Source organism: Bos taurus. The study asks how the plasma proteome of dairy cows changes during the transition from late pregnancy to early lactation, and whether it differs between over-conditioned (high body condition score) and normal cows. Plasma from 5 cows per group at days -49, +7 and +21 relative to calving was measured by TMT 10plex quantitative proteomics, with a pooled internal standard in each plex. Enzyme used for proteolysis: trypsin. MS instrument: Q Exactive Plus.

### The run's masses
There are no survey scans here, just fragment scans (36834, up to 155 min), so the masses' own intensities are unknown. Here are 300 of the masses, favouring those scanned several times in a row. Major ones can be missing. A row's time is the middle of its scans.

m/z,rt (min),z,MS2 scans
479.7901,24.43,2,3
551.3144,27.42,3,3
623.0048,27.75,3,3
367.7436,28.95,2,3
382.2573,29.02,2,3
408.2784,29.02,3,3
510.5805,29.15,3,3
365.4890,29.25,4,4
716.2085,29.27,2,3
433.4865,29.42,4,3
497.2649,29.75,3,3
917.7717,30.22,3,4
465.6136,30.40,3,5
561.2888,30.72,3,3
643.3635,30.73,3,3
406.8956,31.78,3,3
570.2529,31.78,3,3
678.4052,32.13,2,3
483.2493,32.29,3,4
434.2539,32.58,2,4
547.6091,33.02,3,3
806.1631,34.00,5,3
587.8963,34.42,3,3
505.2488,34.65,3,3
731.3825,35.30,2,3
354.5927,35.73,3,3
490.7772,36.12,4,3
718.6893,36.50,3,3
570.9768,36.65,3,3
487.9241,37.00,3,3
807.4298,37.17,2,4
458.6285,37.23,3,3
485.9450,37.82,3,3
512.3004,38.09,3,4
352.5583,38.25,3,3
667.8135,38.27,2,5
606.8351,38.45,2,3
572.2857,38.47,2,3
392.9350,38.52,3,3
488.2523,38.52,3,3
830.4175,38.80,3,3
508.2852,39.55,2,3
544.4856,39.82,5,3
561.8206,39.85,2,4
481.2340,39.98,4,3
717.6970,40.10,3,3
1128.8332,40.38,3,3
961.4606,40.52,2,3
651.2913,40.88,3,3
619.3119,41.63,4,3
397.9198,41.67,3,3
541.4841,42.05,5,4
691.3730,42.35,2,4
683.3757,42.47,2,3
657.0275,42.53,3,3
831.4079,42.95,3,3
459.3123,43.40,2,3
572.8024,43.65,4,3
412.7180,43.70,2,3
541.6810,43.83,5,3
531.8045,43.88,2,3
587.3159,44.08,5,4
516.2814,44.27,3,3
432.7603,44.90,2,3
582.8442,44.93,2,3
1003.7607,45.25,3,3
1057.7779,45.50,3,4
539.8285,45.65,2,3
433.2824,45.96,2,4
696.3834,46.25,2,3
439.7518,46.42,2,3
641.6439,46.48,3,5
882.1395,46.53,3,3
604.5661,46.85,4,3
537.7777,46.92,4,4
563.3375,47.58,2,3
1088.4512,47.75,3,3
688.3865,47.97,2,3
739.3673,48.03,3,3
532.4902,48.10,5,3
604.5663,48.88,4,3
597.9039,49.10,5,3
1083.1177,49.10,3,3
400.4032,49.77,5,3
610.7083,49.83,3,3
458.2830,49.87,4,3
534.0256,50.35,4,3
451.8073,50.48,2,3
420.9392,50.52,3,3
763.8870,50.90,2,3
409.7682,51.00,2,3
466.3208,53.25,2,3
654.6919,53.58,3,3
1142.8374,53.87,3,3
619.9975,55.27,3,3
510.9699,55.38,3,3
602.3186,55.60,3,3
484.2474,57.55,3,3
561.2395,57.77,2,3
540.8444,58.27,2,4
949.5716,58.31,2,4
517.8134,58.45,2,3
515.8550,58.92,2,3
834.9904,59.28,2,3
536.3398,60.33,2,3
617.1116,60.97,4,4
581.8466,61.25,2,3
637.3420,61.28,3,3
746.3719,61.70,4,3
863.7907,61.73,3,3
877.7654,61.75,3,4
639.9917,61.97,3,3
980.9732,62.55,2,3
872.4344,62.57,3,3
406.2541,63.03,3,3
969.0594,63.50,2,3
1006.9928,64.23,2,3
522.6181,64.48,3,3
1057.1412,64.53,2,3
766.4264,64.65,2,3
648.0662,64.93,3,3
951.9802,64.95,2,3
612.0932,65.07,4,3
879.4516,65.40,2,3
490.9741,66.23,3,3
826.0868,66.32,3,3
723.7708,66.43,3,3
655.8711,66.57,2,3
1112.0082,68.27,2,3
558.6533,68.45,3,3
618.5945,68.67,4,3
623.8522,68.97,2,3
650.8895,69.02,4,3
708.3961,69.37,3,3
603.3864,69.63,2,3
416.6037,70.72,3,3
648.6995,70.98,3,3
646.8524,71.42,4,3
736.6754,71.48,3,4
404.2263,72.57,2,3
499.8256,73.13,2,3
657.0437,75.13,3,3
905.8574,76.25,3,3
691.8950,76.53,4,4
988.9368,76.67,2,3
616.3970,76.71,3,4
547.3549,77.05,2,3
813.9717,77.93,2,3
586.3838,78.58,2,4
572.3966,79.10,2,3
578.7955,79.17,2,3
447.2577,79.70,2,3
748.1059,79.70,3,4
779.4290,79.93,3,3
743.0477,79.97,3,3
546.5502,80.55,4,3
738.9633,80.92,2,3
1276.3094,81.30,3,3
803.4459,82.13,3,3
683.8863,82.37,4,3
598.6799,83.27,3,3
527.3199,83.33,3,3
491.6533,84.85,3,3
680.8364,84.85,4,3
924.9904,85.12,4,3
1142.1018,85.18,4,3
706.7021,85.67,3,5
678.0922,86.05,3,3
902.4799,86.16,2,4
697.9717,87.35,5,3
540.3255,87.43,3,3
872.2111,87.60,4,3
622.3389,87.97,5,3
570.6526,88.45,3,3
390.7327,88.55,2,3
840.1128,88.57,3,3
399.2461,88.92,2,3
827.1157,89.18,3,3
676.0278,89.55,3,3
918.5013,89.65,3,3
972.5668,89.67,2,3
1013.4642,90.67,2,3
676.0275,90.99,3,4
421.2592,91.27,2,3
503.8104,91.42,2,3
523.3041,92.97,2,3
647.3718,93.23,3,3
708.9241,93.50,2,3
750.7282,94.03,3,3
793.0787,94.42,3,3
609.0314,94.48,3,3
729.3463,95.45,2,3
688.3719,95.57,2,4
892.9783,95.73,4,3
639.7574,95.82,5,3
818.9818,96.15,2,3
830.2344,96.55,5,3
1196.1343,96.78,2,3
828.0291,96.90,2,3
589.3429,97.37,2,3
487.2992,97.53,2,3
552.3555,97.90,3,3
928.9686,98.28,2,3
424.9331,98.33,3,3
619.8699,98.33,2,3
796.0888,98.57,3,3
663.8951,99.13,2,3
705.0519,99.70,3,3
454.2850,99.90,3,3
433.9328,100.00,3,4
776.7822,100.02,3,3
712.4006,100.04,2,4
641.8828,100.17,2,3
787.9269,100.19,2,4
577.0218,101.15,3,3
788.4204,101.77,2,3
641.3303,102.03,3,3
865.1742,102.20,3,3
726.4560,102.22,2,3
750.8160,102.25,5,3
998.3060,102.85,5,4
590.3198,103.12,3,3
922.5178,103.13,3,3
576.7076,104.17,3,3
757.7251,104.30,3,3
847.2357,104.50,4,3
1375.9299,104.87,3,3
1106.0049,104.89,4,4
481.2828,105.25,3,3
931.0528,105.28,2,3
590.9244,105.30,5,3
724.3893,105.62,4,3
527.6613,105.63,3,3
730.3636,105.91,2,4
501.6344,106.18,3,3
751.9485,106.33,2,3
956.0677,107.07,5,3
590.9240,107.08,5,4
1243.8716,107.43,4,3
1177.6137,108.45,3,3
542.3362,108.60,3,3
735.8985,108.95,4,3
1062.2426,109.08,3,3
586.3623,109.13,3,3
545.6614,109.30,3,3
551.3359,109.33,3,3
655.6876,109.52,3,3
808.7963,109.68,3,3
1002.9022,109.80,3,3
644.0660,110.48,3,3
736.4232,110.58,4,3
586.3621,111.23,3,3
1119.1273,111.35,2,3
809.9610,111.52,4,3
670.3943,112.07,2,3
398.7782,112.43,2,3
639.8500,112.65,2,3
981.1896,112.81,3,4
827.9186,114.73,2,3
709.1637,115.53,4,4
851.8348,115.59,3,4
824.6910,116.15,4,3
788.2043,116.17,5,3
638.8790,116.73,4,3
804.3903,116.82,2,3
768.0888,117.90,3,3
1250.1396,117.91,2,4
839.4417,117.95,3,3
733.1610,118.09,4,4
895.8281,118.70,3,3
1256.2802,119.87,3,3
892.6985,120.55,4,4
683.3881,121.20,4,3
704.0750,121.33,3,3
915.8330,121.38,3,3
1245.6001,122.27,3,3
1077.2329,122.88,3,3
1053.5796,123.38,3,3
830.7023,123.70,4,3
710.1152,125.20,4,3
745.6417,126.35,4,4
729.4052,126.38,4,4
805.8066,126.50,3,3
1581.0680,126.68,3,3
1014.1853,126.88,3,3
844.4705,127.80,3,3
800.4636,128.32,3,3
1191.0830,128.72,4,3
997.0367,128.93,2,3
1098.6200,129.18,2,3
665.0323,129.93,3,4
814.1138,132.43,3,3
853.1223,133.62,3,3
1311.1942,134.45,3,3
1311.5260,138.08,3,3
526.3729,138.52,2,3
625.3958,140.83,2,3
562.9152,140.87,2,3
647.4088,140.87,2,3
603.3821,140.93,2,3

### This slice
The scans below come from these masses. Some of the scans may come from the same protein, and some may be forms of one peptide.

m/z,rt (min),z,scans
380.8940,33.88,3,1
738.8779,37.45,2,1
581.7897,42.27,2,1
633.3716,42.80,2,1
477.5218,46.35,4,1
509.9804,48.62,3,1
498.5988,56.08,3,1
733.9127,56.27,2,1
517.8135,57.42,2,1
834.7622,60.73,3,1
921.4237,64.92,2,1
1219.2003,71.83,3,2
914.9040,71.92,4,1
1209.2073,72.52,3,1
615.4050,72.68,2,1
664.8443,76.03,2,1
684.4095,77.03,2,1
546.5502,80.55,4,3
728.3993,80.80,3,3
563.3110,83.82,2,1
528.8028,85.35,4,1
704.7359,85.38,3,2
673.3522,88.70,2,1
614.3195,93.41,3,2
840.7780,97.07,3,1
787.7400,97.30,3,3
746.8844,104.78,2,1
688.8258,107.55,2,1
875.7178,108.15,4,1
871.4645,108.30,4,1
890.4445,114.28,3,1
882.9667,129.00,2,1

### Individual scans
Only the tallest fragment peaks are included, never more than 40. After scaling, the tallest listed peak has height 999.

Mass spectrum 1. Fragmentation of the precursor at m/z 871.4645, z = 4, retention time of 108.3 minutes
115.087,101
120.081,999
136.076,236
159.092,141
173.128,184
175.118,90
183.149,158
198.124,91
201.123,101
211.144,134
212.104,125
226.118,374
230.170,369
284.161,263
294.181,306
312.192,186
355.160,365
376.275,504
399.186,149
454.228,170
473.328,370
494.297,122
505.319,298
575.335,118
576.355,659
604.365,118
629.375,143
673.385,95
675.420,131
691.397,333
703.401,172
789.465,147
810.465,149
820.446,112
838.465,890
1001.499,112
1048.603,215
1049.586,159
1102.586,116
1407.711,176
Possible peptides:
  [+229.1629]-LFNSFPITVTVPQEVSSPNFMENVAEK[+229.1629] - 90%
Source protein: Clusterin (CLU, P17697)
Annotation:
- 120.081: immonium F
- 173.128: TV-CO internal
- 183.149: PI-CO internal
- 198.124: PQ-CO internal
- 201.123: TV internal
- 211.144: PI internal
- 212.104: PN internal
- 226.118: PQ internal
- 230.170: cleaved tag
- 294.181: PIT-H2O internal
- 312.192: PIT internal
- 355.160: PQE internal
- 376.275: y1
- 454.228: VPQE internal
- 505.319: y2
- 576.355: y3
- 604.365: b3
- 673.385: b4-H2O
- 675.420: y4
- 691.397: b4
- 789.465: y5
- 810.465: a5
- 838.465: b5
- 1048.603: b7
- 1407.711: y10

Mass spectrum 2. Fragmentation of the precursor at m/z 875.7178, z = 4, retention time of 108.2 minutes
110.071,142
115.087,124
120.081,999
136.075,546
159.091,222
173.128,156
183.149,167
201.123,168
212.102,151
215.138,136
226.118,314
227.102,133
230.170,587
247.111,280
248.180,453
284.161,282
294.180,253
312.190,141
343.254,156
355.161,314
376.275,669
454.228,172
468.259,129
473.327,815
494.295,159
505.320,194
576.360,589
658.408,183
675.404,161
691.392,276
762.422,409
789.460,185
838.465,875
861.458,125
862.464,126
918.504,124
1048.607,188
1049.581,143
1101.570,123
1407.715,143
Possible peptides:
  [+229.1629]-LFNSFPITVTVPQEVSSPNFM[+15.9949]ENVAEK[+229.1629] isolated at M+1 - 45%
  [+229.1629]-LFNSFPITVTVP[+15.9949]QEVSSPNFMENVAEK[+229.1629] isolated at M+1 - 35%
  [+229.1629]-LFNSFPITVTVPQEVSSP[+15.9949]NFMENVAEK[+229.1629] isolated at M+1 - 5%
Source protein: Clusterin (CLU, P17697)
Annotation under the best match:
- 120.081: immonium F
- 230.170: cleaved tag
- 294.180: PIT-H2O internal
- 312.190: PIT internal
- 343.254: b1
- 355.161: PQE internal
- 376.275: y1
- 454.228: VPQE internal
- 505.320: y2
- 576.360: y3
- 658.408: y4-NH3
- 691.392: b4
- 789.460: y5
- 838.465: b5
- 918.504: y6
- 1048.607: b7

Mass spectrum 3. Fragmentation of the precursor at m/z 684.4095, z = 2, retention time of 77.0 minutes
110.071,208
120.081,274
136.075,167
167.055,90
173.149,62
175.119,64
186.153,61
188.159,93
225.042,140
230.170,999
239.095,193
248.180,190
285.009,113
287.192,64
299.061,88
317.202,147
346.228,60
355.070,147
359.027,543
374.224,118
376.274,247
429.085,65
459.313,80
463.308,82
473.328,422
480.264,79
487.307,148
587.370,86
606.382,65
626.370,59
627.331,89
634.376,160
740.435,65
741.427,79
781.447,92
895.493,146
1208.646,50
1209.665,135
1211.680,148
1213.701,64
Possible peptides:
  [+229.1629]-GSLFFNPK[+229.1629] - 99%
Source protein: Clusterin (CLU, P17697)
Annotation:
- 120.081: immonium F
- 230.170: cleaved tag
- 287.192: b1
- 346.228: a2
- 374.224: b2
- 376.274: y1
- 459.313: a3
- 473.328: y2
- 487.307: b3
- 587.370: y3
- 606.382: a4
- 634.376: b4
- 781.447: b5
- 895.493: b6

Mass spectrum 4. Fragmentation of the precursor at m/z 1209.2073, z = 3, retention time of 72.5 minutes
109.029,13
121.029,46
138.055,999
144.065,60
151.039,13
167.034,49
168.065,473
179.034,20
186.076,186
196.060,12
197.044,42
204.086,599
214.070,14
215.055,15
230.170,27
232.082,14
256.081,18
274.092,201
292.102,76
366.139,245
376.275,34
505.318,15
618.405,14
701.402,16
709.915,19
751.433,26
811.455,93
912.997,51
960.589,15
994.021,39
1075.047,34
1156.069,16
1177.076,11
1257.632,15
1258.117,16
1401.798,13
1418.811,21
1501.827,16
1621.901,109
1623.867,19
Possible peptides:
  [+229.1629]-N[+2204.7724]DTQILEK[+229.1629] isolated at M+2 - 90%
Source protein: Protein HP-25 homolog 2 (Q2KIU3)
Annotation:
- 138.055: oxonium HexNAc fragment
- 144.065: oxonium HexNAc fragment
- 168.065: oxonium HexNAc-2H2O
- 186.076: oxonium HexNAc-H2O
- 204.086: oxonium HexNAc
- 230.170: cleaved tag
- 274.092: oxonium NeuAc-H2O
- 292.102: oxonium NeuAc
- 366.139: oxonium HexHexNAc
- 376.275: y1
- 505.318: y2
- 618.405: y3
- 709.915: Y0^2+
- 811.455: Y1^2+
- 912.997: Y2^2+
- 960.589: y6
- 994.021: Y3^2+
- 1075.047: Y4^2+
- 1156.069: Y5^2+
- 1418.811: Y0
- 1621.901: Y1

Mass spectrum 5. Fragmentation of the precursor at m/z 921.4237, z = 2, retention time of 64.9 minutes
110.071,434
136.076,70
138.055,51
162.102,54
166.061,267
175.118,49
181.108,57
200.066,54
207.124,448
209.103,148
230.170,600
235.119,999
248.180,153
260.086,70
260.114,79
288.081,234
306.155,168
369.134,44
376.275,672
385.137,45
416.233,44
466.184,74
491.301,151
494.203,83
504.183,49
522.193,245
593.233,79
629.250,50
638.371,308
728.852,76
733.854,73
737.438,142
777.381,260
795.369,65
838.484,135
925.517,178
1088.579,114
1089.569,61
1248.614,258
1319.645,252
Possible peptides: none found

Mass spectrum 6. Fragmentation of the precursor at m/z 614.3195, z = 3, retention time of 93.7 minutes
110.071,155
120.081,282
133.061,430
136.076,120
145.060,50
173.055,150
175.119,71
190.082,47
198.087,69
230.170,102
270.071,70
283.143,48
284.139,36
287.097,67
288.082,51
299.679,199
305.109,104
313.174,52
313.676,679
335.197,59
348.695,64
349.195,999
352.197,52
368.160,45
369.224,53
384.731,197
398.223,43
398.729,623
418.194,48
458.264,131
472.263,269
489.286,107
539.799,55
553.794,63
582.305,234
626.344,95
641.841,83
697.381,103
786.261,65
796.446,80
Possible peptides:
  [+229.1629]-GTTHAVFYGFLLN[+0.9840]GN - 90%
Source protein: Protein HP-25 homolog 1 (Q2KIX7)
Annotation:
- 110.071: immonium H
- 120.081: immonium F
- 133.061: y1
- 136.076: immonium Y
- 173.055: y2-NH3
- 190.082: y2
- 230.170: cleaved tag
- 287.097: y3-H2O
- 288.082: y3-NH3
- 305.109: y3
- 313.676: b4^2+
- 349.195: b5^2+
- 368.160: FYG internal
- 398.729: b6^2+
- 418.194: y4
- 472.263: b7^2+
- 489.286: b3
- 553.794: b8^2+
- 582.305: b9^2+
- 626.344: b4
- 697.381: b5
- 796.446: b6

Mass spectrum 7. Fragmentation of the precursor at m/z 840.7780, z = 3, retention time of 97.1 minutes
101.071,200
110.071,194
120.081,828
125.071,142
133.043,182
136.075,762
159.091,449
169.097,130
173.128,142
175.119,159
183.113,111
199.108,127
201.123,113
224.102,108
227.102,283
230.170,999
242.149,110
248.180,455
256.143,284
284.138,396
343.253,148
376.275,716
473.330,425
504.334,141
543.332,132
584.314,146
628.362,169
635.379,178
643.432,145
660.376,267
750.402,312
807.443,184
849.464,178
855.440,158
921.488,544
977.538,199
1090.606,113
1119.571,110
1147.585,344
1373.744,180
Possible peptides:
  [+229.1629]-LSTEFNPEPWIQVDMQK[+229.1629] - 99%
Source protein: Coagulation factor V (F5, Q28107)
Annotation:
- 101.071: immonium Q
- 120.081: immonium F
- 159.091: immonium W
- 199.108: PE-CO internal
- 227.102: PE internal
- 230.170: cleaved tag
- 242.149: IQ internal
- 256.143: PW-CO internal
- 284.138: PW internal
- 343.253: b1
- 376.275: y1
- 504.334: y2
- 635.379: y3
- 660.376: b4
- 750.402: y4
- 807.443: b5
- 849.464: y5
- 921.488: b6
- 977.538: y6
- 1090.606: y7
- 1147.585: b8
- 1373.744: y9

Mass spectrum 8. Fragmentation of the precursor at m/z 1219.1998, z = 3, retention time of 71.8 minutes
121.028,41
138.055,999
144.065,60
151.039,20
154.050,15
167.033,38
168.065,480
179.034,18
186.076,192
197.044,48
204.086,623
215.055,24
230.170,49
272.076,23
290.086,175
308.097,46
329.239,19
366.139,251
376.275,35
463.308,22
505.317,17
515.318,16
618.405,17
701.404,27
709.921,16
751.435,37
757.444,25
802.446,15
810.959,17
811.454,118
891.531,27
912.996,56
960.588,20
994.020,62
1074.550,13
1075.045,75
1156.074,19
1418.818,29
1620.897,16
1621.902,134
Possible peptides:
  [+229.1629]-N[+2236.7623]DTQILEK[+229.1629] - 90%
Source protein: Protein HP-25 homolog 2 (Q2KIU3)
Annotation:
- 138.055: oxonium HexNAc fragment
- 144.065: oxonium HexNAc fragment
- 168.065: oxonium HexNAc-2H2O
- 186.076: oxonium HexNAc-H2O
- 204.086: oxonium HexNAc
- 230.170: cleaved tag
- 290.086: oxonium NeuGc-H2O
- 308.097: oxonium NeuGc
- 366.139: oxonium HexHexNAc
- 376.275: y1
- 505.317: y2
- 618.405: y3
- 709.921: Y0^2+
- 811.454: Y1^2+
- 912.996: Y2^2+
- 960.588: y6
- 994.020: Y3^2+
- 1075.045: Y4^2+
- 1156.074: Y5^2+
- 1418.818: Y0
- 1621.902: Y1

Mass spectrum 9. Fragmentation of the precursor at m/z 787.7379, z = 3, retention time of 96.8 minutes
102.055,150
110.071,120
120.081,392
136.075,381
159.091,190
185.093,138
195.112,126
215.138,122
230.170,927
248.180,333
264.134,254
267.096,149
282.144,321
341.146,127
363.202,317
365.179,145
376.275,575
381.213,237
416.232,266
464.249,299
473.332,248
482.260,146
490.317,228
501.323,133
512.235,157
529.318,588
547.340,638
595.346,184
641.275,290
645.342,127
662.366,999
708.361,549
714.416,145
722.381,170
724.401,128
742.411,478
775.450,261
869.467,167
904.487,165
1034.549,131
Possible peptides:
  [+229.1629]-YYYIAAEEISWDYSK[+229.1629] isolated at M+2 - 30%
Source protein: Coagulation factor V (F5, Q28107), if the peptide is right
Annotation:
- 102.055: immonium E
- 136.075: immonium Y
- 159.091: immonium W
- 230.170: cleaved tag
- 376.275: y1
- 464.249: y5^2+

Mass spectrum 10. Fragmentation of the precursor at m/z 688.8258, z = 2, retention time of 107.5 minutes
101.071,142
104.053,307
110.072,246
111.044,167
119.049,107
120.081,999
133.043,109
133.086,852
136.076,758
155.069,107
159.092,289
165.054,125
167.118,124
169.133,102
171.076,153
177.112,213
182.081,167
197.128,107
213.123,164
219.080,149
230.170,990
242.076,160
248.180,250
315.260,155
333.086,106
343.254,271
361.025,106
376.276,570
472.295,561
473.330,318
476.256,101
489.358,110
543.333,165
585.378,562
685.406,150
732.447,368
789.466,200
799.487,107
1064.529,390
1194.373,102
Possible peptides:
  [+229.1629]-LELFGC[+57.0215]DMY - 99%
Source protein: Coagulation factor V (F5, Q28107)
Annotation:
- 104.053: immonium M
- 120.081: immonium F
- 133.043: immonium C(cam)
- 136.076: immonium Y
- 182.081: y1
- 230.170: cleaved tag
- 315.260: a1
- 333.086: GC[+57.0215]D internal
- 343.254: b1
- 472.295: b2
- 585.378: b3
- 732.447: b4
- 789.466: b5
- 1064.529: b7

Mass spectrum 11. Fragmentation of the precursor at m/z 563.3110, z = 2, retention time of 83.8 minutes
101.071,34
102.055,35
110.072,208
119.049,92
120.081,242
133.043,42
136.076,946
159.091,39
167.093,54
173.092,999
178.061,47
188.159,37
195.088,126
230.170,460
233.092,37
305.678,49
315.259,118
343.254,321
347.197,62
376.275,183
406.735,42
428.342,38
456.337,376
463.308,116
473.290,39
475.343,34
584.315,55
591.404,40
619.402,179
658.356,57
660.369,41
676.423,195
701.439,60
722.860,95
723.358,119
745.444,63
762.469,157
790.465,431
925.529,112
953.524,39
Possible peptides:
  [+229.1629]-LLYGNYPG - 98%
Source protein: Protein HP-25 homolog 2 (Q2KIU3)
Annotation:
- 136.076: immonium Y
- 173.092: y2
- 230.170: cleaved tag
- 315.259: a1
- 343.254: b1
- 428.342: a2
- 456.337: b2
- 591.404: a3
- 619.402: b3
- 676.423: b4
- 762.469: a5
- 790.465: b5
- 925.529: a6
- 953.524: b6

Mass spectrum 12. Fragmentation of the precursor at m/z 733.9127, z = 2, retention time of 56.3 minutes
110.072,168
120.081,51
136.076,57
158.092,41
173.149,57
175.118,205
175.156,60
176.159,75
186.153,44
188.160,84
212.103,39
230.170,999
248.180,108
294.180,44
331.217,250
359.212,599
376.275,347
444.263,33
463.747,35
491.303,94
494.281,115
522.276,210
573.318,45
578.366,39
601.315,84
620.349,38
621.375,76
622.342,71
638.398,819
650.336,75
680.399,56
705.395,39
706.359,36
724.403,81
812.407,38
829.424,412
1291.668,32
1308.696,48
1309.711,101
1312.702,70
Possible peptides:
  [+229.1629]-ENQIDPPVVAR - 90%
Source protein: Coagulation factor V (F5, Q28107)
Annotation:
- 158.092: y1-NH3
- 175.118: y1
- 230.170: cleaved tag
- 294.180: PPV internal
- 331.217: a1
- 359.212: b1
- 573.318: a3
- 601.315: b3
- 621.375: y6-NH3
- 638.398: y6
- 829.424: b5

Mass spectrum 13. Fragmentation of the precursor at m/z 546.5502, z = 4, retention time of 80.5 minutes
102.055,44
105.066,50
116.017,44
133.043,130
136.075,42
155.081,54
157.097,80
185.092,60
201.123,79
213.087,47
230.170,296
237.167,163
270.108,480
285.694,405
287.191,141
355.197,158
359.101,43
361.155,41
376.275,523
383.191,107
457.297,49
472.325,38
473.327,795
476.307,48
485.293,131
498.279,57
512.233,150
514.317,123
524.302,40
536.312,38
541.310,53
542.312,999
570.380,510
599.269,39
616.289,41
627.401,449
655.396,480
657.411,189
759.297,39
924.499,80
Possible peptides:
  [+229.1629]-GPTGIPGDIESC[+57.0215]LSPPK[+229.1629] - 99%
Source protein: Protein HP-25 homolog 2 (Q2KIU3)
Annotation:
- 102.055: immonium E
- 133.043: immonium C(cam)
- 155.081: PG internal
- 157.097: SP-CO internal
- 185.092: SP internal
- 201.123: LS internal
- 230.170: cleaved tag
- 237.167: y2^2+
- 270.108: PGD internal
- 285.694: y3^2+
- 287.191: b1
- 361.155: SC[+57.0215]L internal
- 376.275: y1
- 383.191: IPGD internal
- 457.297: a3
- 473.327: y2
- 485.293: b3
- 512.233: PGDIE internal
- 514.317: a4
- 524.302: b4-H2O
- 542.312: b4
- 570.380: y3
- 599.269: PGDIES internal
- 627.401: a5
- 655.396: b5
- 657.411: y4
- 924.499: b8

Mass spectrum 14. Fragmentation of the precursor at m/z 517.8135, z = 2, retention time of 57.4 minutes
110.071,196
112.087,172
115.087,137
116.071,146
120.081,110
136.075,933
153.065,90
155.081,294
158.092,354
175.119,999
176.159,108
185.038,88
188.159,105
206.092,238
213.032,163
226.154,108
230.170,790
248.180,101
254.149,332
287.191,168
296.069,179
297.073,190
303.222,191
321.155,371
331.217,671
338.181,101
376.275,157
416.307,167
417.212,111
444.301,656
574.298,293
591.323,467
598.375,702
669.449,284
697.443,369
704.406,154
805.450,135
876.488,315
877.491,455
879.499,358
Possible peptides:
  [+229.1629]-TIPGVYR - 95%
Source protein: Protein HP-25 homolog 2 (Q2KIU3)
Annotation:
- 112.087: immonium R-NH3
- 136.075: immonium Y
- 155.081: PG internal
- 158.092: y1-NH3
- 175.119: y1
- 230.170: cleaved tag
- 254.149: PGV internal
- 303.222: a1
- 321.155: y2-NH3
- 331.217: b1
- 338.181: y2
- 416.307: a2
- 417.212: PGVY internal
- 444.301: b2
- 574.298: y5-NH3
- 591.323: y5
- 598.375: b4
- 669.449: a5
- 697.443: b5
- 704.406: y6

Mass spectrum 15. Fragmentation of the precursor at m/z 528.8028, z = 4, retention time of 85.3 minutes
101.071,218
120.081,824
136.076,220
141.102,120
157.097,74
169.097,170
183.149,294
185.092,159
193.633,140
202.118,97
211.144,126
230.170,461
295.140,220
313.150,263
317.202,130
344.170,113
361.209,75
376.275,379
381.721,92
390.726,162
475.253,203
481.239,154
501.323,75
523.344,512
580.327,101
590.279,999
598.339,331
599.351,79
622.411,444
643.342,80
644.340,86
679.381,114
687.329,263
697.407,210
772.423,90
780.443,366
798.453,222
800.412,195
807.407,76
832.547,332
Possible peptides:
  [+229.1629]-MNDPLPAPSQPIVFK[+229.1629] - 99%
Source protein: Protein HP-25 homolog 2 (Q2KIU3)
Annotation:
- 101.071: immonium Q
- 120.081: immonium F
- 141.102: PA-CO internal
- 157.097: PS-CO internal
- 169.097: PA internal
- 183.149: PL-CO internal
- 185.092: PS internal
- 211.144: PL internal
- 230.170: cleaved tag
- 295.140: PSQ-H2O internal
- 313.150: PSQ internal
- 361.209: b1
- 376.275: y1
- 475.253: b2
- 481.239: PAPSQ internal
- 523.344: y2
- 590.279: b3
- 622.411: y3
- 687.329: b4
- 772.423: a5
- 800.412: b5
- 832.547: y5

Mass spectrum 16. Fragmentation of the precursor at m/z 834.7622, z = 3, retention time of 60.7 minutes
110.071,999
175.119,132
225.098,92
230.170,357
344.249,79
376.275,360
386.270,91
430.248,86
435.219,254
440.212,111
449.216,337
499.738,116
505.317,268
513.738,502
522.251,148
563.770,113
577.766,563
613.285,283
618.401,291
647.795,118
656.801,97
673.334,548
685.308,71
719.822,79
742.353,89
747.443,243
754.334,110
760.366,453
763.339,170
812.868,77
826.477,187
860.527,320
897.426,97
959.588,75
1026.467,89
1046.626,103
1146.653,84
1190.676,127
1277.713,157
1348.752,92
Possible peptides:
  [+229.1629]-AEAGDSHEQASGSSVLELEK[+229.1629] - 99%
Source protein: Protein HP-25 homolog 1 (Q2KIX7)
Annotation:
- 110.071: immonium H
- 225.098: SH internal
- 230.170: cleaved tag
- 376.275: y1
- 430.248: b2
- 440.212: b7-H2O^2+
- 449.216: b7^2+
- 505.317: y2
- 513.738: b8^2+
- 577.766: b9^2+
- 613.285: b10^2+
- 618.401: y3
- 647.795: b11-H2O^2+
- 656.801: b11^2+
- 673.334: b5
- 685.308: b12^2+
- 719.822: b13-H2O^2+
- 742.353: b6-H2O
- 747.443: y4
- 760.366: b6
- 763.339: b14-H2O^2+
- 812.868: b15-H2O^2+
- 860.527: y5
- 897.426: b7
- 959.588: y6
- 1026.467: b8
- 1046.626: y7
- 1190.676: y9
- 1277.713: y10
- 1348.752: y11

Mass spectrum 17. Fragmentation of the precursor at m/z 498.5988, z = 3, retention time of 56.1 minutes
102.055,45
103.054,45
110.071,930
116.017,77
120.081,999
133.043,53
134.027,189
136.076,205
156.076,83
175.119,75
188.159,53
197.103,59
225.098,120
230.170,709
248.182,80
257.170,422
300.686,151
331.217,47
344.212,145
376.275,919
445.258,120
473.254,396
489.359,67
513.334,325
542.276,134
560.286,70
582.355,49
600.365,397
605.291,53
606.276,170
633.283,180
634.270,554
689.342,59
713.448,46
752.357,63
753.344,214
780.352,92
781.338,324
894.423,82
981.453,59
Possible peptides:
  [+229.1629]-M[+15.9949]QM[+15.9949]ELSHK[+229.1629] - 95%
Source protein: Mitotic spindle assembly checkpoint protein MAD1 (MAD1L1, A0A3Q1MWV1)
Annotation:
- 102.055: immonium E
- 110.071: immonium H
- 197.103: SH-CO internal
- 225.098: SH internal
- 230.170: cleaved tag
- 257.170: y2^2+
- 300.686: y3^2+
- 376.275: y1
- 513.334: y2
- 582.355: y3-H2O
- 600.365: y3
- 713.448: y4
- 753.344: a4
- 781.338: b4
- 894.423: b5
- 981.453: b6

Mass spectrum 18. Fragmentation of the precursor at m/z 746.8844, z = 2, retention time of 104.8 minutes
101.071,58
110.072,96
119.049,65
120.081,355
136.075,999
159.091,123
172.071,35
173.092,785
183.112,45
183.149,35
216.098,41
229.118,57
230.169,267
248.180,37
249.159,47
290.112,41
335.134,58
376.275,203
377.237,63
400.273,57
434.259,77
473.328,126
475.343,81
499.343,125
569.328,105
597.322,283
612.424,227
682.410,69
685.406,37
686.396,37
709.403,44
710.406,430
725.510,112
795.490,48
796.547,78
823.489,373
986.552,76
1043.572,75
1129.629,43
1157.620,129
Against scan 11, the neutral mass is about 367.15 Da heavier. Shared peaks include that scan's y2. Moved by the same mass: that scan's b1 to 710.406 (b4 here), b2 to 823.489 (b5 here), b3 to 986.552 (b6 here), b4 to 1043.572 (b7 here), b5 to 1157.620 (b8 here).
Possible peptides:
  [+229.1629]-FGYLLYGNYPG - 99%
Source protein: Protein HP-25 homolog 2 (Q2KIU3)
Annotation:
- 120.081: immonium F
- 136.075: immonium Y
- 172.071: GN internal
- 173.092: y2
- 230.169: cleaved tag
- 335.134: YGN internal
- 377.237: b1
- 434.259: b2
- 569.328: a3
- 597.322: b3
- 682.410: a4
- 710.406: b4
- 795.490: a5
- 823.489: b5
- 986.552: b6
- 1043.572: b7
- 1129.629: a8
- 1157.620: b8

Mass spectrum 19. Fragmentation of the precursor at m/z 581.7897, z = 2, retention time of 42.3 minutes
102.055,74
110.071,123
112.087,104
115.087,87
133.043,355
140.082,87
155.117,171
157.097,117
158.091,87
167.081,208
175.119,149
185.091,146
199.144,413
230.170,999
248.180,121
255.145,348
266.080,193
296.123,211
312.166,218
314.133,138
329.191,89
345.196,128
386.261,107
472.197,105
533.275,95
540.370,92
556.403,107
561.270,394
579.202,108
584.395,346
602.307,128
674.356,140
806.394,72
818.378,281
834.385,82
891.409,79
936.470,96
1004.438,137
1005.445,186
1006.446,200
Possible peptides:
  [+229.1629]-DSELC[+57.0215]GPR - 99%
Source protein: Protein HP-25 homolog 1 (Q2KIX7)
Annotation:
- 102.055: immonium E
- 112.087: immonium R-NH3
- 133.043: immonium C(cam)
- 158.091: y1-NH3
- 175.119: y1
- 230.170: cleaved tag
- 255.145: y2-NH3
- 312.166: y3-NH3
- 329.191: y3
- 345.196: b1
- 472.197: y4-NH3
- 533.275: a3
- 561.270: b3
- 602.307: y5
- 674.356: b4
- 806.394: a5
- 818.378: y7
- 834.385: b5
- 891.409: b6

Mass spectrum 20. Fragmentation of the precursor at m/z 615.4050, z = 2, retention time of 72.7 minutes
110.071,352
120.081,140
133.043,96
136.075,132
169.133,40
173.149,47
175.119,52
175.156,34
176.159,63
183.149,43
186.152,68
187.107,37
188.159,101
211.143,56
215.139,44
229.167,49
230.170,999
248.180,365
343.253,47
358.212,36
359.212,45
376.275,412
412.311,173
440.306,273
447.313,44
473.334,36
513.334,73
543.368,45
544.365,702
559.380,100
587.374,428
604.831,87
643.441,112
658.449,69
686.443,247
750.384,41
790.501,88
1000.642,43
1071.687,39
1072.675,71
Possible peptides:
  [+229.1629]-PIFVPAK[+229.1629] - 65%
Annotation:
- 120.081: immonium F
- 230.170: cleaved tag
- 376.275: y1
- 412.311: a2
- 440.306: b2
- 447.313: y2
- 544.365: y3
- 559.380: a3
- 587.374: b3
- 658.449: a4
- 686.443: b4
- 790.501: y5

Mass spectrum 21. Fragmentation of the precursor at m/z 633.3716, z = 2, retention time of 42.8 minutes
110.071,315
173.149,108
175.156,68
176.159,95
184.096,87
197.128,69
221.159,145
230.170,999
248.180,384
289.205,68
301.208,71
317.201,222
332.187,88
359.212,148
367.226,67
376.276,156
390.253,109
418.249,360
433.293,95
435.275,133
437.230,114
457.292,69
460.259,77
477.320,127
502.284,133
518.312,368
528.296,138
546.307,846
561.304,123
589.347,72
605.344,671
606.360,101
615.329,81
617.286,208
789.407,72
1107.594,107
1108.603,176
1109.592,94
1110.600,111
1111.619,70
Possible peptides:
  [+229.1629]-ETTVETK[+229.1629] - 90%
Source protein: Proteoglycan 4 (PRG4, G3MYM8)
Annotation:
- 230.170: cleaved tag
- 359.212: b1
- 376.276: y1
- 460.259: b2
- 477.320: y2
- 561.304: b3
- 589.347: y3-NH3
- 606.360: y3
- 789.407: b5

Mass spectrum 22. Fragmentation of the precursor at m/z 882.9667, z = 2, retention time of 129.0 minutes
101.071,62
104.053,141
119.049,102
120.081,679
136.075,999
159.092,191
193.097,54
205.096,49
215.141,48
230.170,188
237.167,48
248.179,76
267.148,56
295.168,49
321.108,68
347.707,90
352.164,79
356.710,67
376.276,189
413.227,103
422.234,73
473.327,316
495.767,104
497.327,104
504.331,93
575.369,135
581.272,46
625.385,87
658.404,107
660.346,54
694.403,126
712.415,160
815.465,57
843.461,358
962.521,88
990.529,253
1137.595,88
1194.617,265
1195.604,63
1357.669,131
Possible peptides:
  [+229.1629]-GPIQSMFFGYLLY - 99%
Source protein: Protein HP-25 homolog 2 (Q2KIU3)
Annotation:
- 101.071: immonium Q
- 104.053: immonium M
- 120.081: immonium F
- 136.075: immonium Y
- 205.096: FG internal
- 230.170: cleaved tag
- 295.168: y2
- 352.164: FFG internal
- 497.327: b3
- 625.385: b4
- 694.403: b5-H2O
- 712.415: b5
- 815.465: a6
- 843.461: b6
- 990.529: b7
- 1137.595: b8
- 1194.617: b9
- 1357.669: b10

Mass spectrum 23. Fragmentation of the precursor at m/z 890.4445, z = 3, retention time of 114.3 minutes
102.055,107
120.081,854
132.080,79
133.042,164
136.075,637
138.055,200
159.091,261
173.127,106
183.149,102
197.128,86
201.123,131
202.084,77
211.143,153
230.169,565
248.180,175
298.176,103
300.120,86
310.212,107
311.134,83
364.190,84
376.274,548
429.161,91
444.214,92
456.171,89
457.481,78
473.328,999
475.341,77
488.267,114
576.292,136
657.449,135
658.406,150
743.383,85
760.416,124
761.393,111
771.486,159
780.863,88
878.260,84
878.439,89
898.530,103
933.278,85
Possible peptides: no peptide assigned

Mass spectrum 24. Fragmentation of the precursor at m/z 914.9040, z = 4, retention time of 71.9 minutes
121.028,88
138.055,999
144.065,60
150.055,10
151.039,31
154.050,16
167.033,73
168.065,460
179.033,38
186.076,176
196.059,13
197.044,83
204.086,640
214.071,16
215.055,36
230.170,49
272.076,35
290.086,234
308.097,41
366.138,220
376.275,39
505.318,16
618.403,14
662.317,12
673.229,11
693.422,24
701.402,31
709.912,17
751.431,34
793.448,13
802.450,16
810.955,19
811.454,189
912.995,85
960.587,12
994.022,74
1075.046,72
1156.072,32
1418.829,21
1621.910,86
Possible peptides:
  [+229.1629]-N[+2236.7623]DTQILEK[+229.1629] isolated at M+1 - 90%
Source protein: Protein HP-25 homolog 2 (Q2KIU3)
Annotation:
- 138.055: oxonium HexNAc fragment
- 144.065: oxonium HexNAc fragment
- 168.065: oxonium HexNAc-2H2O
- 186.076: oxonium HexNAc-H2O
- 204.086: oxonium HexNAc
- 230.170: cleaved tag
- 290.086: oxonium NeuGc-H2O
- 308.097: oxonium NeuGc
- 366.138: oxonium HexHexNAc
- 376.275: y1
- 505.318: y2
- 618.403: y3
- 709.912: Y0^2+
- 811.454: Y1^2+
- 912.995: Y2^2+
- 960.587: y6
- 994.022: Y3^2+
- 1075.046: Y4^2+
- 1156.072: Y5^2+
- 1418.829: Y0
- 1621.910: Y1

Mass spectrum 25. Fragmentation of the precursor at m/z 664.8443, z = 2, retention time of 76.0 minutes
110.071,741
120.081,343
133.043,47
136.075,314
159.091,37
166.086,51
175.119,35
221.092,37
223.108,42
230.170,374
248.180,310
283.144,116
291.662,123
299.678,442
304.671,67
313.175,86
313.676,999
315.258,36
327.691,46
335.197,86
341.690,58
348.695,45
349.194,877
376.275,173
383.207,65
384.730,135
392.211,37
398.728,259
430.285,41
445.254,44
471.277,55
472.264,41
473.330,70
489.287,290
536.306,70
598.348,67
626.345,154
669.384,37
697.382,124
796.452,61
Against scan 6, this peptide measures about 512.26 Da lighter. Recurring here: that scan's b3, b4, b5, b5^2+, b6, b6^2+ and b7^2+.
Possible peptides:
  [+229.1629]-GTTHAVFYGF - 99%
Source protein: Protein HP-25 homolog 1 (Q2KIX7)
Annotation:
- 110.071: immonium H
- 120.081: immonium F
- 136.075: immonium Y
- 166.086: y1
- 221.092: YG internal
- 223.108: y2
- 230.170: cleaved tag
- 349.194: b5^2+
- 398.728: b6^2+
- 471.277: b3-H2O
- 472.264: b7^2+
- 489.287: b3
- 598.348: a4
- 626.345: b4
- 669.384: a5
- 697.382: b5
- 796.452: b6

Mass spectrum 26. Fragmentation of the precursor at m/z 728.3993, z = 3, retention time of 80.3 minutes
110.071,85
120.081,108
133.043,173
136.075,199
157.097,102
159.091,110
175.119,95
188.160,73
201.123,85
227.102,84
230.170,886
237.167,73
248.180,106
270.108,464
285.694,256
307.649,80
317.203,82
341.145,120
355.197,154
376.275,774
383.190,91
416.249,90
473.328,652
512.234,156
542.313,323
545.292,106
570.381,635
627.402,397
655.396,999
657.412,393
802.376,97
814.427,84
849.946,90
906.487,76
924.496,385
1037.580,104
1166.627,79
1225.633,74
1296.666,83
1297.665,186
Same neutral mass as scan 13, at another charge and at about the same time. The peaks in common include scan 13's b5, b8, y1, y2, y2^2+, y3, y3^2+ and y4.
Possible peptides:
  [+229.1629]-GPTGIPGDIESC[+57.0215]LSPPK[+229.1629] - 99%
Source protein: Protein HP-25 homolog 2 (Q2KIU3)
Annotation:
- 133.043: immonium C(cam)
- 201.123: LS internal
- 230.170: cleaved tag
- 237.167: y2^2+
- 270.108: PGD internal
- 285.694: y3^2+
- 376.275: y1
- 383.190: IPGD internal
- 473.328: y2
- 512.234: PGDIE internal
- 542.313: b4
- 570.381: y3
- 627.402: a5
- 655.396: b5
- 657.412: y4
- 849.946: y14^2+
- 906.487: b8-H2O
- 924.496: b8
- 1037.580: b9
- 1166.627: b10

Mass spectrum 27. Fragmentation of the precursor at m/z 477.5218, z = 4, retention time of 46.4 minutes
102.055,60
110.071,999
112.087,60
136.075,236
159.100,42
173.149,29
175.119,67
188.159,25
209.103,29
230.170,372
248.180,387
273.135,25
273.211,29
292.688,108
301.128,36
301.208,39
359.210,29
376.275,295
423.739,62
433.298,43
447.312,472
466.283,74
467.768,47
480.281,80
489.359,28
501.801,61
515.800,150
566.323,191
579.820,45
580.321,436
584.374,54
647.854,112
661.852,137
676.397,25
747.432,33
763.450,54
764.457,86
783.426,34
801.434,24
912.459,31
Possible peptides:
  [+229.1629]-MQETLVDLELEK[+229.1629] isolated at M+1 - 20%
  [+229.1629]-EEEK[+229.1629]DAEEIK[+229.1629] - 15%
Source protein: Mitotic spindle assembly checkpoint protein MAD1 (MAD1L1, A0A3Q1MWV1), if the peptide is right
Annotation under the best match:
- 102.055: immonium E
- 230.170: cleaved tag
- 376.275: y1
- 747.432: y4

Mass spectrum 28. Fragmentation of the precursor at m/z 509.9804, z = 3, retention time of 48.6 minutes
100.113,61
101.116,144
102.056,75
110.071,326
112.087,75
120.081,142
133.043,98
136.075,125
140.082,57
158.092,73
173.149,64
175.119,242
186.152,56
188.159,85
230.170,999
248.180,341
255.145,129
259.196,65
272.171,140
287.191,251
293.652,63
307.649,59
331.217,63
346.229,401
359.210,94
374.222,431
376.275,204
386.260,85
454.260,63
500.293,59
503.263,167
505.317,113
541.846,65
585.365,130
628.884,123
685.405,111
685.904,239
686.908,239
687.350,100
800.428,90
Possible peptides:
  [+229.1629]-GK[+100.0160]LGDVK[+229.1629]PR - 85%
Source protein: Testis expressed metallothionein like protein (TESMIN, A0A3Q1MAX6)
Annotation:
- 112.087: immonium R-NH3
- 158.092: y1-NH3
- 175.119: y1
- 230.170: cleaved tag
- 255.145: y2-NH3
- 259.196: a1
- 272.171: y2
- 287.191: b1
- 628.884: b7^2+
- 685.405: b4
- 800.428: b5

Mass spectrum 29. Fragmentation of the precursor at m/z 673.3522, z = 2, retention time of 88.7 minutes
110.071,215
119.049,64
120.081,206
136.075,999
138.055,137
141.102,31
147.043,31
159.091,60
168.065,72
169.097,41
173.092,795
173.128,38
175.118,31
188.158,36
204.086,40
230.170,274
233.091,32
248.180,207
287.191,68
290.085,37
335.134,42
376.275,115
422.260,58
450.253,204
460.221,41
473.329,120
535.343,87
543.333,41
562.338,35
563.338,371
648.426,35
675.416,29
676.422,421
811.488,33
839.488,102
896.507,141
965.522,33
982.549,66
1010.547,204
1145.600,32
Against scan 18, this peptide measures about 147.06 Da lighter. Shared peaks include that scan's y2. Shifted by that mass: scan 18's b2 to 287.191 (b1 here), b3 to 450.253 (b2 here), b4 to 563.338 (b3 here), b5 to 676.422 (b4 here), b6 to 839.488 (b5 here).
Possible peptides:
  [+229.1629]-GYLLYGNYPG - 99%
Source protein: Protein HP-25 homolog 2 (Q2KIU3)
Annotation:
- 136.075: immonium Y
- 173.092: y2
- 230.170: cleaved tag
- 287.191: b1
- 335.134: YGN internal
- 422.260: a2
- 450.253: b2
- 535.343: a3
- 563.338: b3
- 648.426: a4
- 676.422: b4
- 811.488: a5
- 839.488: b5
- 896.507: b6
- 982.549: a7
- 1010.547: b7

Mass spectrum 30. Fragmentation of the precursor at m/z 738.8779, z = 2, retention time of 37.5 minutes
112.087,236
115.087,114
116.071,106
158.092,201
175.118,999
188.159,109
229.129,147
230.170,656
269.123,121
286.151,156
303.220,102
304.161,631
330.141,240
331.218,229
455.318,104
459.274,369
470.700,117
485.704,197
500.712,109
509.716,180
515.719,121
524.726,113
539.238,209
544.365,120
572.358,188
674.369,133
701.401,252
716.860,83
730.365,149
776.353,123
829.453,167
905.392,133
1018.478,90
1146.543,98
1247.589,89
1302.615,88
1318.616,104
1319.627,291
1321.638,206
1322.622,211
Possible peptides:
  [+229.1629]-TQIEQTNEER - 99%
Source protein: Clusterin (CLU, P17697)
Annotation:
- 112.087: immonium R-NH3
- 158.092: y1-NH3
- 175.118: y1
- 230.170: cleaved tag
- 286.151: y2-H2O
- 303.220: a1
- 304.161: y2
- 331.218: b1
- 459.274: b2
- 544.365: a3
- 572.358: b3
- 701.401: b4
- 730.365: precursor-NH3^2+
- 776.353: y6
- 829.453: b5
- 905.392: y7
- 1018.478: y8
- 1146.543: y9

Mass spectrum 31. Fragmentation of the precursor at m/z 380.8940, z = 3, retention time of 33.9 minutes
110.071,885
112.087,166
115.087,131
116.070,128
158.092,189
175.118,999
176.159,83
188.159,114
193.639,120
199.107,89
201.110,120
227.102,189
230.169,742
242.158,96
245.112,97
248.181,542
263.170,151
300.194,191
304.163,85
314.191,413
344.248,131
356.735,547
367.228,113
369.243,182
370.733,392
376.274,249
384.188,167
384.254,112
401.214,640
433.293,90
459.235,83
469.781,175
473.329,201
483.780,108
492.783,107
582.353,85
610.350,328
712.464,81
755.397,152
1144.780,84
Possible peptides:
  [+229.1629]-RPLSGPER - 95%
Source protein: Interleukin 17 receptor E (IL17RE, E1B8L3)
Annotation:
- 112.087: immonium R-NH3
- 158.092: y1-NH3
- 175.118: y1
- 193.639: b1^2+
- 201.110: y3^2+
- 230.169: cleaved tag
- 304.163: y2
- 370.733: b5^2+
- 384.188: y3-NH3
- 401.214: y3
- 483.780: b7^2+
- 755.397: y7

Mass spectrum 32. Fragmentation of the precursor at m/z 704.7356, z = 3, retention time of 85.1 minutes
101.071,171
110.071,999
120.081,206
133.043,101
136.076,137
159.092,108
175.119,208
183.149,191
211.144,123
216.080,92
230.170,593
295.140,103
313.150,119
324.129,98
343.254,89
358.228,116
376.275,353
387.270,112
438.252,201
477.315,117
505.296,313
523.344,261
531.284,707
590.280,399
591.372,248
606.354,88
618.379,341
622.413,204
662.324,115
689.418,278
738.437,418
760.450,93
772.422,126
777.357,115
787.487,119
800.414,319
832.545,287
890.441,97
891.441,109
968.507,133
The same neutral mass as scan 15, in a different charge state and at about the same time. The peaks in common include scan 15's b3, b5, y1, y2, y3 and y5.
Possible peptides:
  [+229.1629]-MNDPLPAPSQPIVFK[+229.1629] - 99%
Source protein: Protein HP-25 homolog 2 (Q2KIU3)
Annotation:
- 101.071: immonium Q
- 120.081: immonium F
- 230.170: cleaved tag
- 295.140: PSQ-H2O internal
- 313.150: PSQ internal
- 376.275: y1
- 523.344: y2
- 590.280: b3
- 622.413: y3
- 772.422: a5
- 800.414: b5
- 832.545: y5
- 968.507: b7
Probable co-eluting peptide: [+229.1629]-GAFLAASDQELDC[+57.0215]DVLR/3 at m/z 703.69, with y1 175.119, b2 358.228, y3 387.270, b3 505.296, b4 618.379, y5 662.324, b5 689.418, b6 760.450, y6 777.357, y7 890.441

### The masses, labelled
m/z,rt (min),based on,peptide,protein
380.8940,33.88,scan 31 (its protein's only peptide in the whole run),[+229.1629]-RPLSGPER,IL17RE (rests on one peptide)
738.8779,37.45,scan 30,[+229.1629]-TQIEQTNEER,CLU
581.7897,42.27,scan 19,[+229.1629]-DSELC[+57.0215]GPR,Protein HP-25 homolog 1 (Q2KIX7)
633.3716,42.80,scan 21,[+229.1629]-ETTVETK[+229.1629],PRG4
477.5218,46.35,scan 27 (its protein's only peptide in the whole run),[+229.1629]-MQETLVDLELEK[+229.1629] isolated at M+1 (only a guess),"MAD1L1, if the peptide is right (rests on one peptide)"
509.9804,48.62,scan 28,[+229.1629]-GK[+100.0160]LGDVK[+229.1629]PR,TESMIN
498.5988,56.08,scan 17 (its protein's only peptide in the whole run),[+229.1629]-M[+15.9949]QM[+15.9949]ELSHK[+229.1629],MAD1L1 (rests on one peptide)
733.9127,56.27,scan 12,[+229.1629]-ENQIDPPVVAR,F5
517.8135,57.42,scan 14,[+229.1629]-TIPGVYR,Protein HP-25 homolog 2 (Q2KIU3)
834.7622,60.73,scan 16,[+229.1629]-AEAGDSHEQASGSSVLELEK[+229.1629],Protein HP-25 homolog 1 (Q2KIX7)
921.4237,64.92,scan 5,no label,-
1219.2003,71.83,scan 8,[+229.1629]-N[+2236.7623]DTQILEK[+229.1629],Protein HP-25 homolog 2 (Q2KIU3)
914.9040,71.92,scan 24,[+229.1629]-N[+2236.7623]DTQILEK[+229.1629] isolated at M+1,Protein HP-25 homolog 2 (Q2KIU3)
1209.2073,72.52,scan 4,[+229.1629]-N[+2204.7724]DTQILEK[+229.1629] isolated at M+2,Protein HP-25 homolog 2 (Q2KIU3)
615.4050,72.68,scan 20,[+229.1629]-PIFVPAK[+229.1629] (uncertain),-
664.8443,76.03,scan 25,[+229.1629]-GTTHAVFYGF,Protein HP-25 homolog 1 (Q2KIX7)
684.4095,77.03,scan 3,[+229.1629]-GSLFFNPK[+229.1629],CLU
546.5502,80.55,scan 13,[+229.1629]-GPTGIPGDIESC[+57.0215]LSPPK[+229.1629],Protein HP-25 homolog 2 (Q2KIU3)
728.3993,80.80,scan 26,[+229.1629]-GPTGIPGDIESC[+57.0215]LSPPK[+229.1629],Protein HP-25 homolog 2 (Q2KIU3)
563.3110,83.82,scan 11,[+229.1629]-LLYGNYPG,Protein HP-25 homolog 2 (Q2KIU3)
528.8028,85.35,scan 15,[+229.1629]-MNDPLPAPSQPIVFK[+229.1629],Protein HP-25 homolog 2 (Q2KIU3)
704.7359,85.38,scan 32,[+229.1629]-MNDPLPAPSQPIVFK[+229.1629],Protein HP-25 homolog 2 (Q2KIU3)
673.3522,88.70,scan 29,[+229.1629]-GYLLYGNYPG,Protein HP-25 homolog 2 (Q2KIU3)
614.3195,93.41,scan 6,[+229.1629]-GTTHAVFYGFLLN[+0.9840]GN,Protein HP-25 homolog 1 (Q2KIX7)
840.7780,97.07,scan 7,[+229.1629]-LSTEFNPEPWIQVDMQK[+229.1629],F5
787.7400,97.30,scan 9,[+229.1629]-YYYIAAEEISWDYSK[+229.1629] isolated at M+2 (only a guess),"F5, if the peptide is right"
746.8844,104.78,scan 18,[+229.1629]-FGYLLYGNYPG,Protein HP-25 homolog 2 (Q2KIU3)
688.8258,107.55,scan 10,[+229.1629]-LELFGC[+57.0215]DMY,F5
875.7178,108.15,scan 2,[+229.1629]-LFNSFPITVTVPQEVSSPNFM[+15.9949]ENVAEK[+229.1629] isolated at M+1 (site uncertain),CLU
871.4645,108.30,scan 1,[+229.1629]-LFNSFPITVTVPQEVSSPNFMENVAEK[+229.1629],CLU
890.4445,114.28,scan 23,no label,-
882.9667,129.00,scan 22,[+229.1629]-GPIQSMFFGYLLY,Protein HP-25 homolog 2 (Q2KIU3)

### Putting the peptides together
- Scans 1, 2, 3 and 30: 3 peptides of Clusterin (CLU, P17697). These scans cover residues 52-61, 209-216 and 401-427 of its 439 residues.
- Scans 4, 8, 11, 13, 14, 15, 18, 22, 24, 26, 29 and 32: 8 peptides of Protein HP-25 homolog 2 (Q2KIU3). These scans cover residues 70-86, 93-107, 127-133, 152-159 and 198-215 of its 215 residues.
- Scans 6, 16, 19 and 25: 4 peptides of Protein HP-25 homolog 1 (Q2KIX7). These scans cover residues 35-42, 161-180 and 198-212 of its 212 residues.
- Scans 7, 10 and 12: 3 peptides of Coagulation factor V (F5, Q28107). These scans cover residues 1940-1956, 2016-2026 and 2203-2211 of its 2211 residues. Scan 9 may belong here too.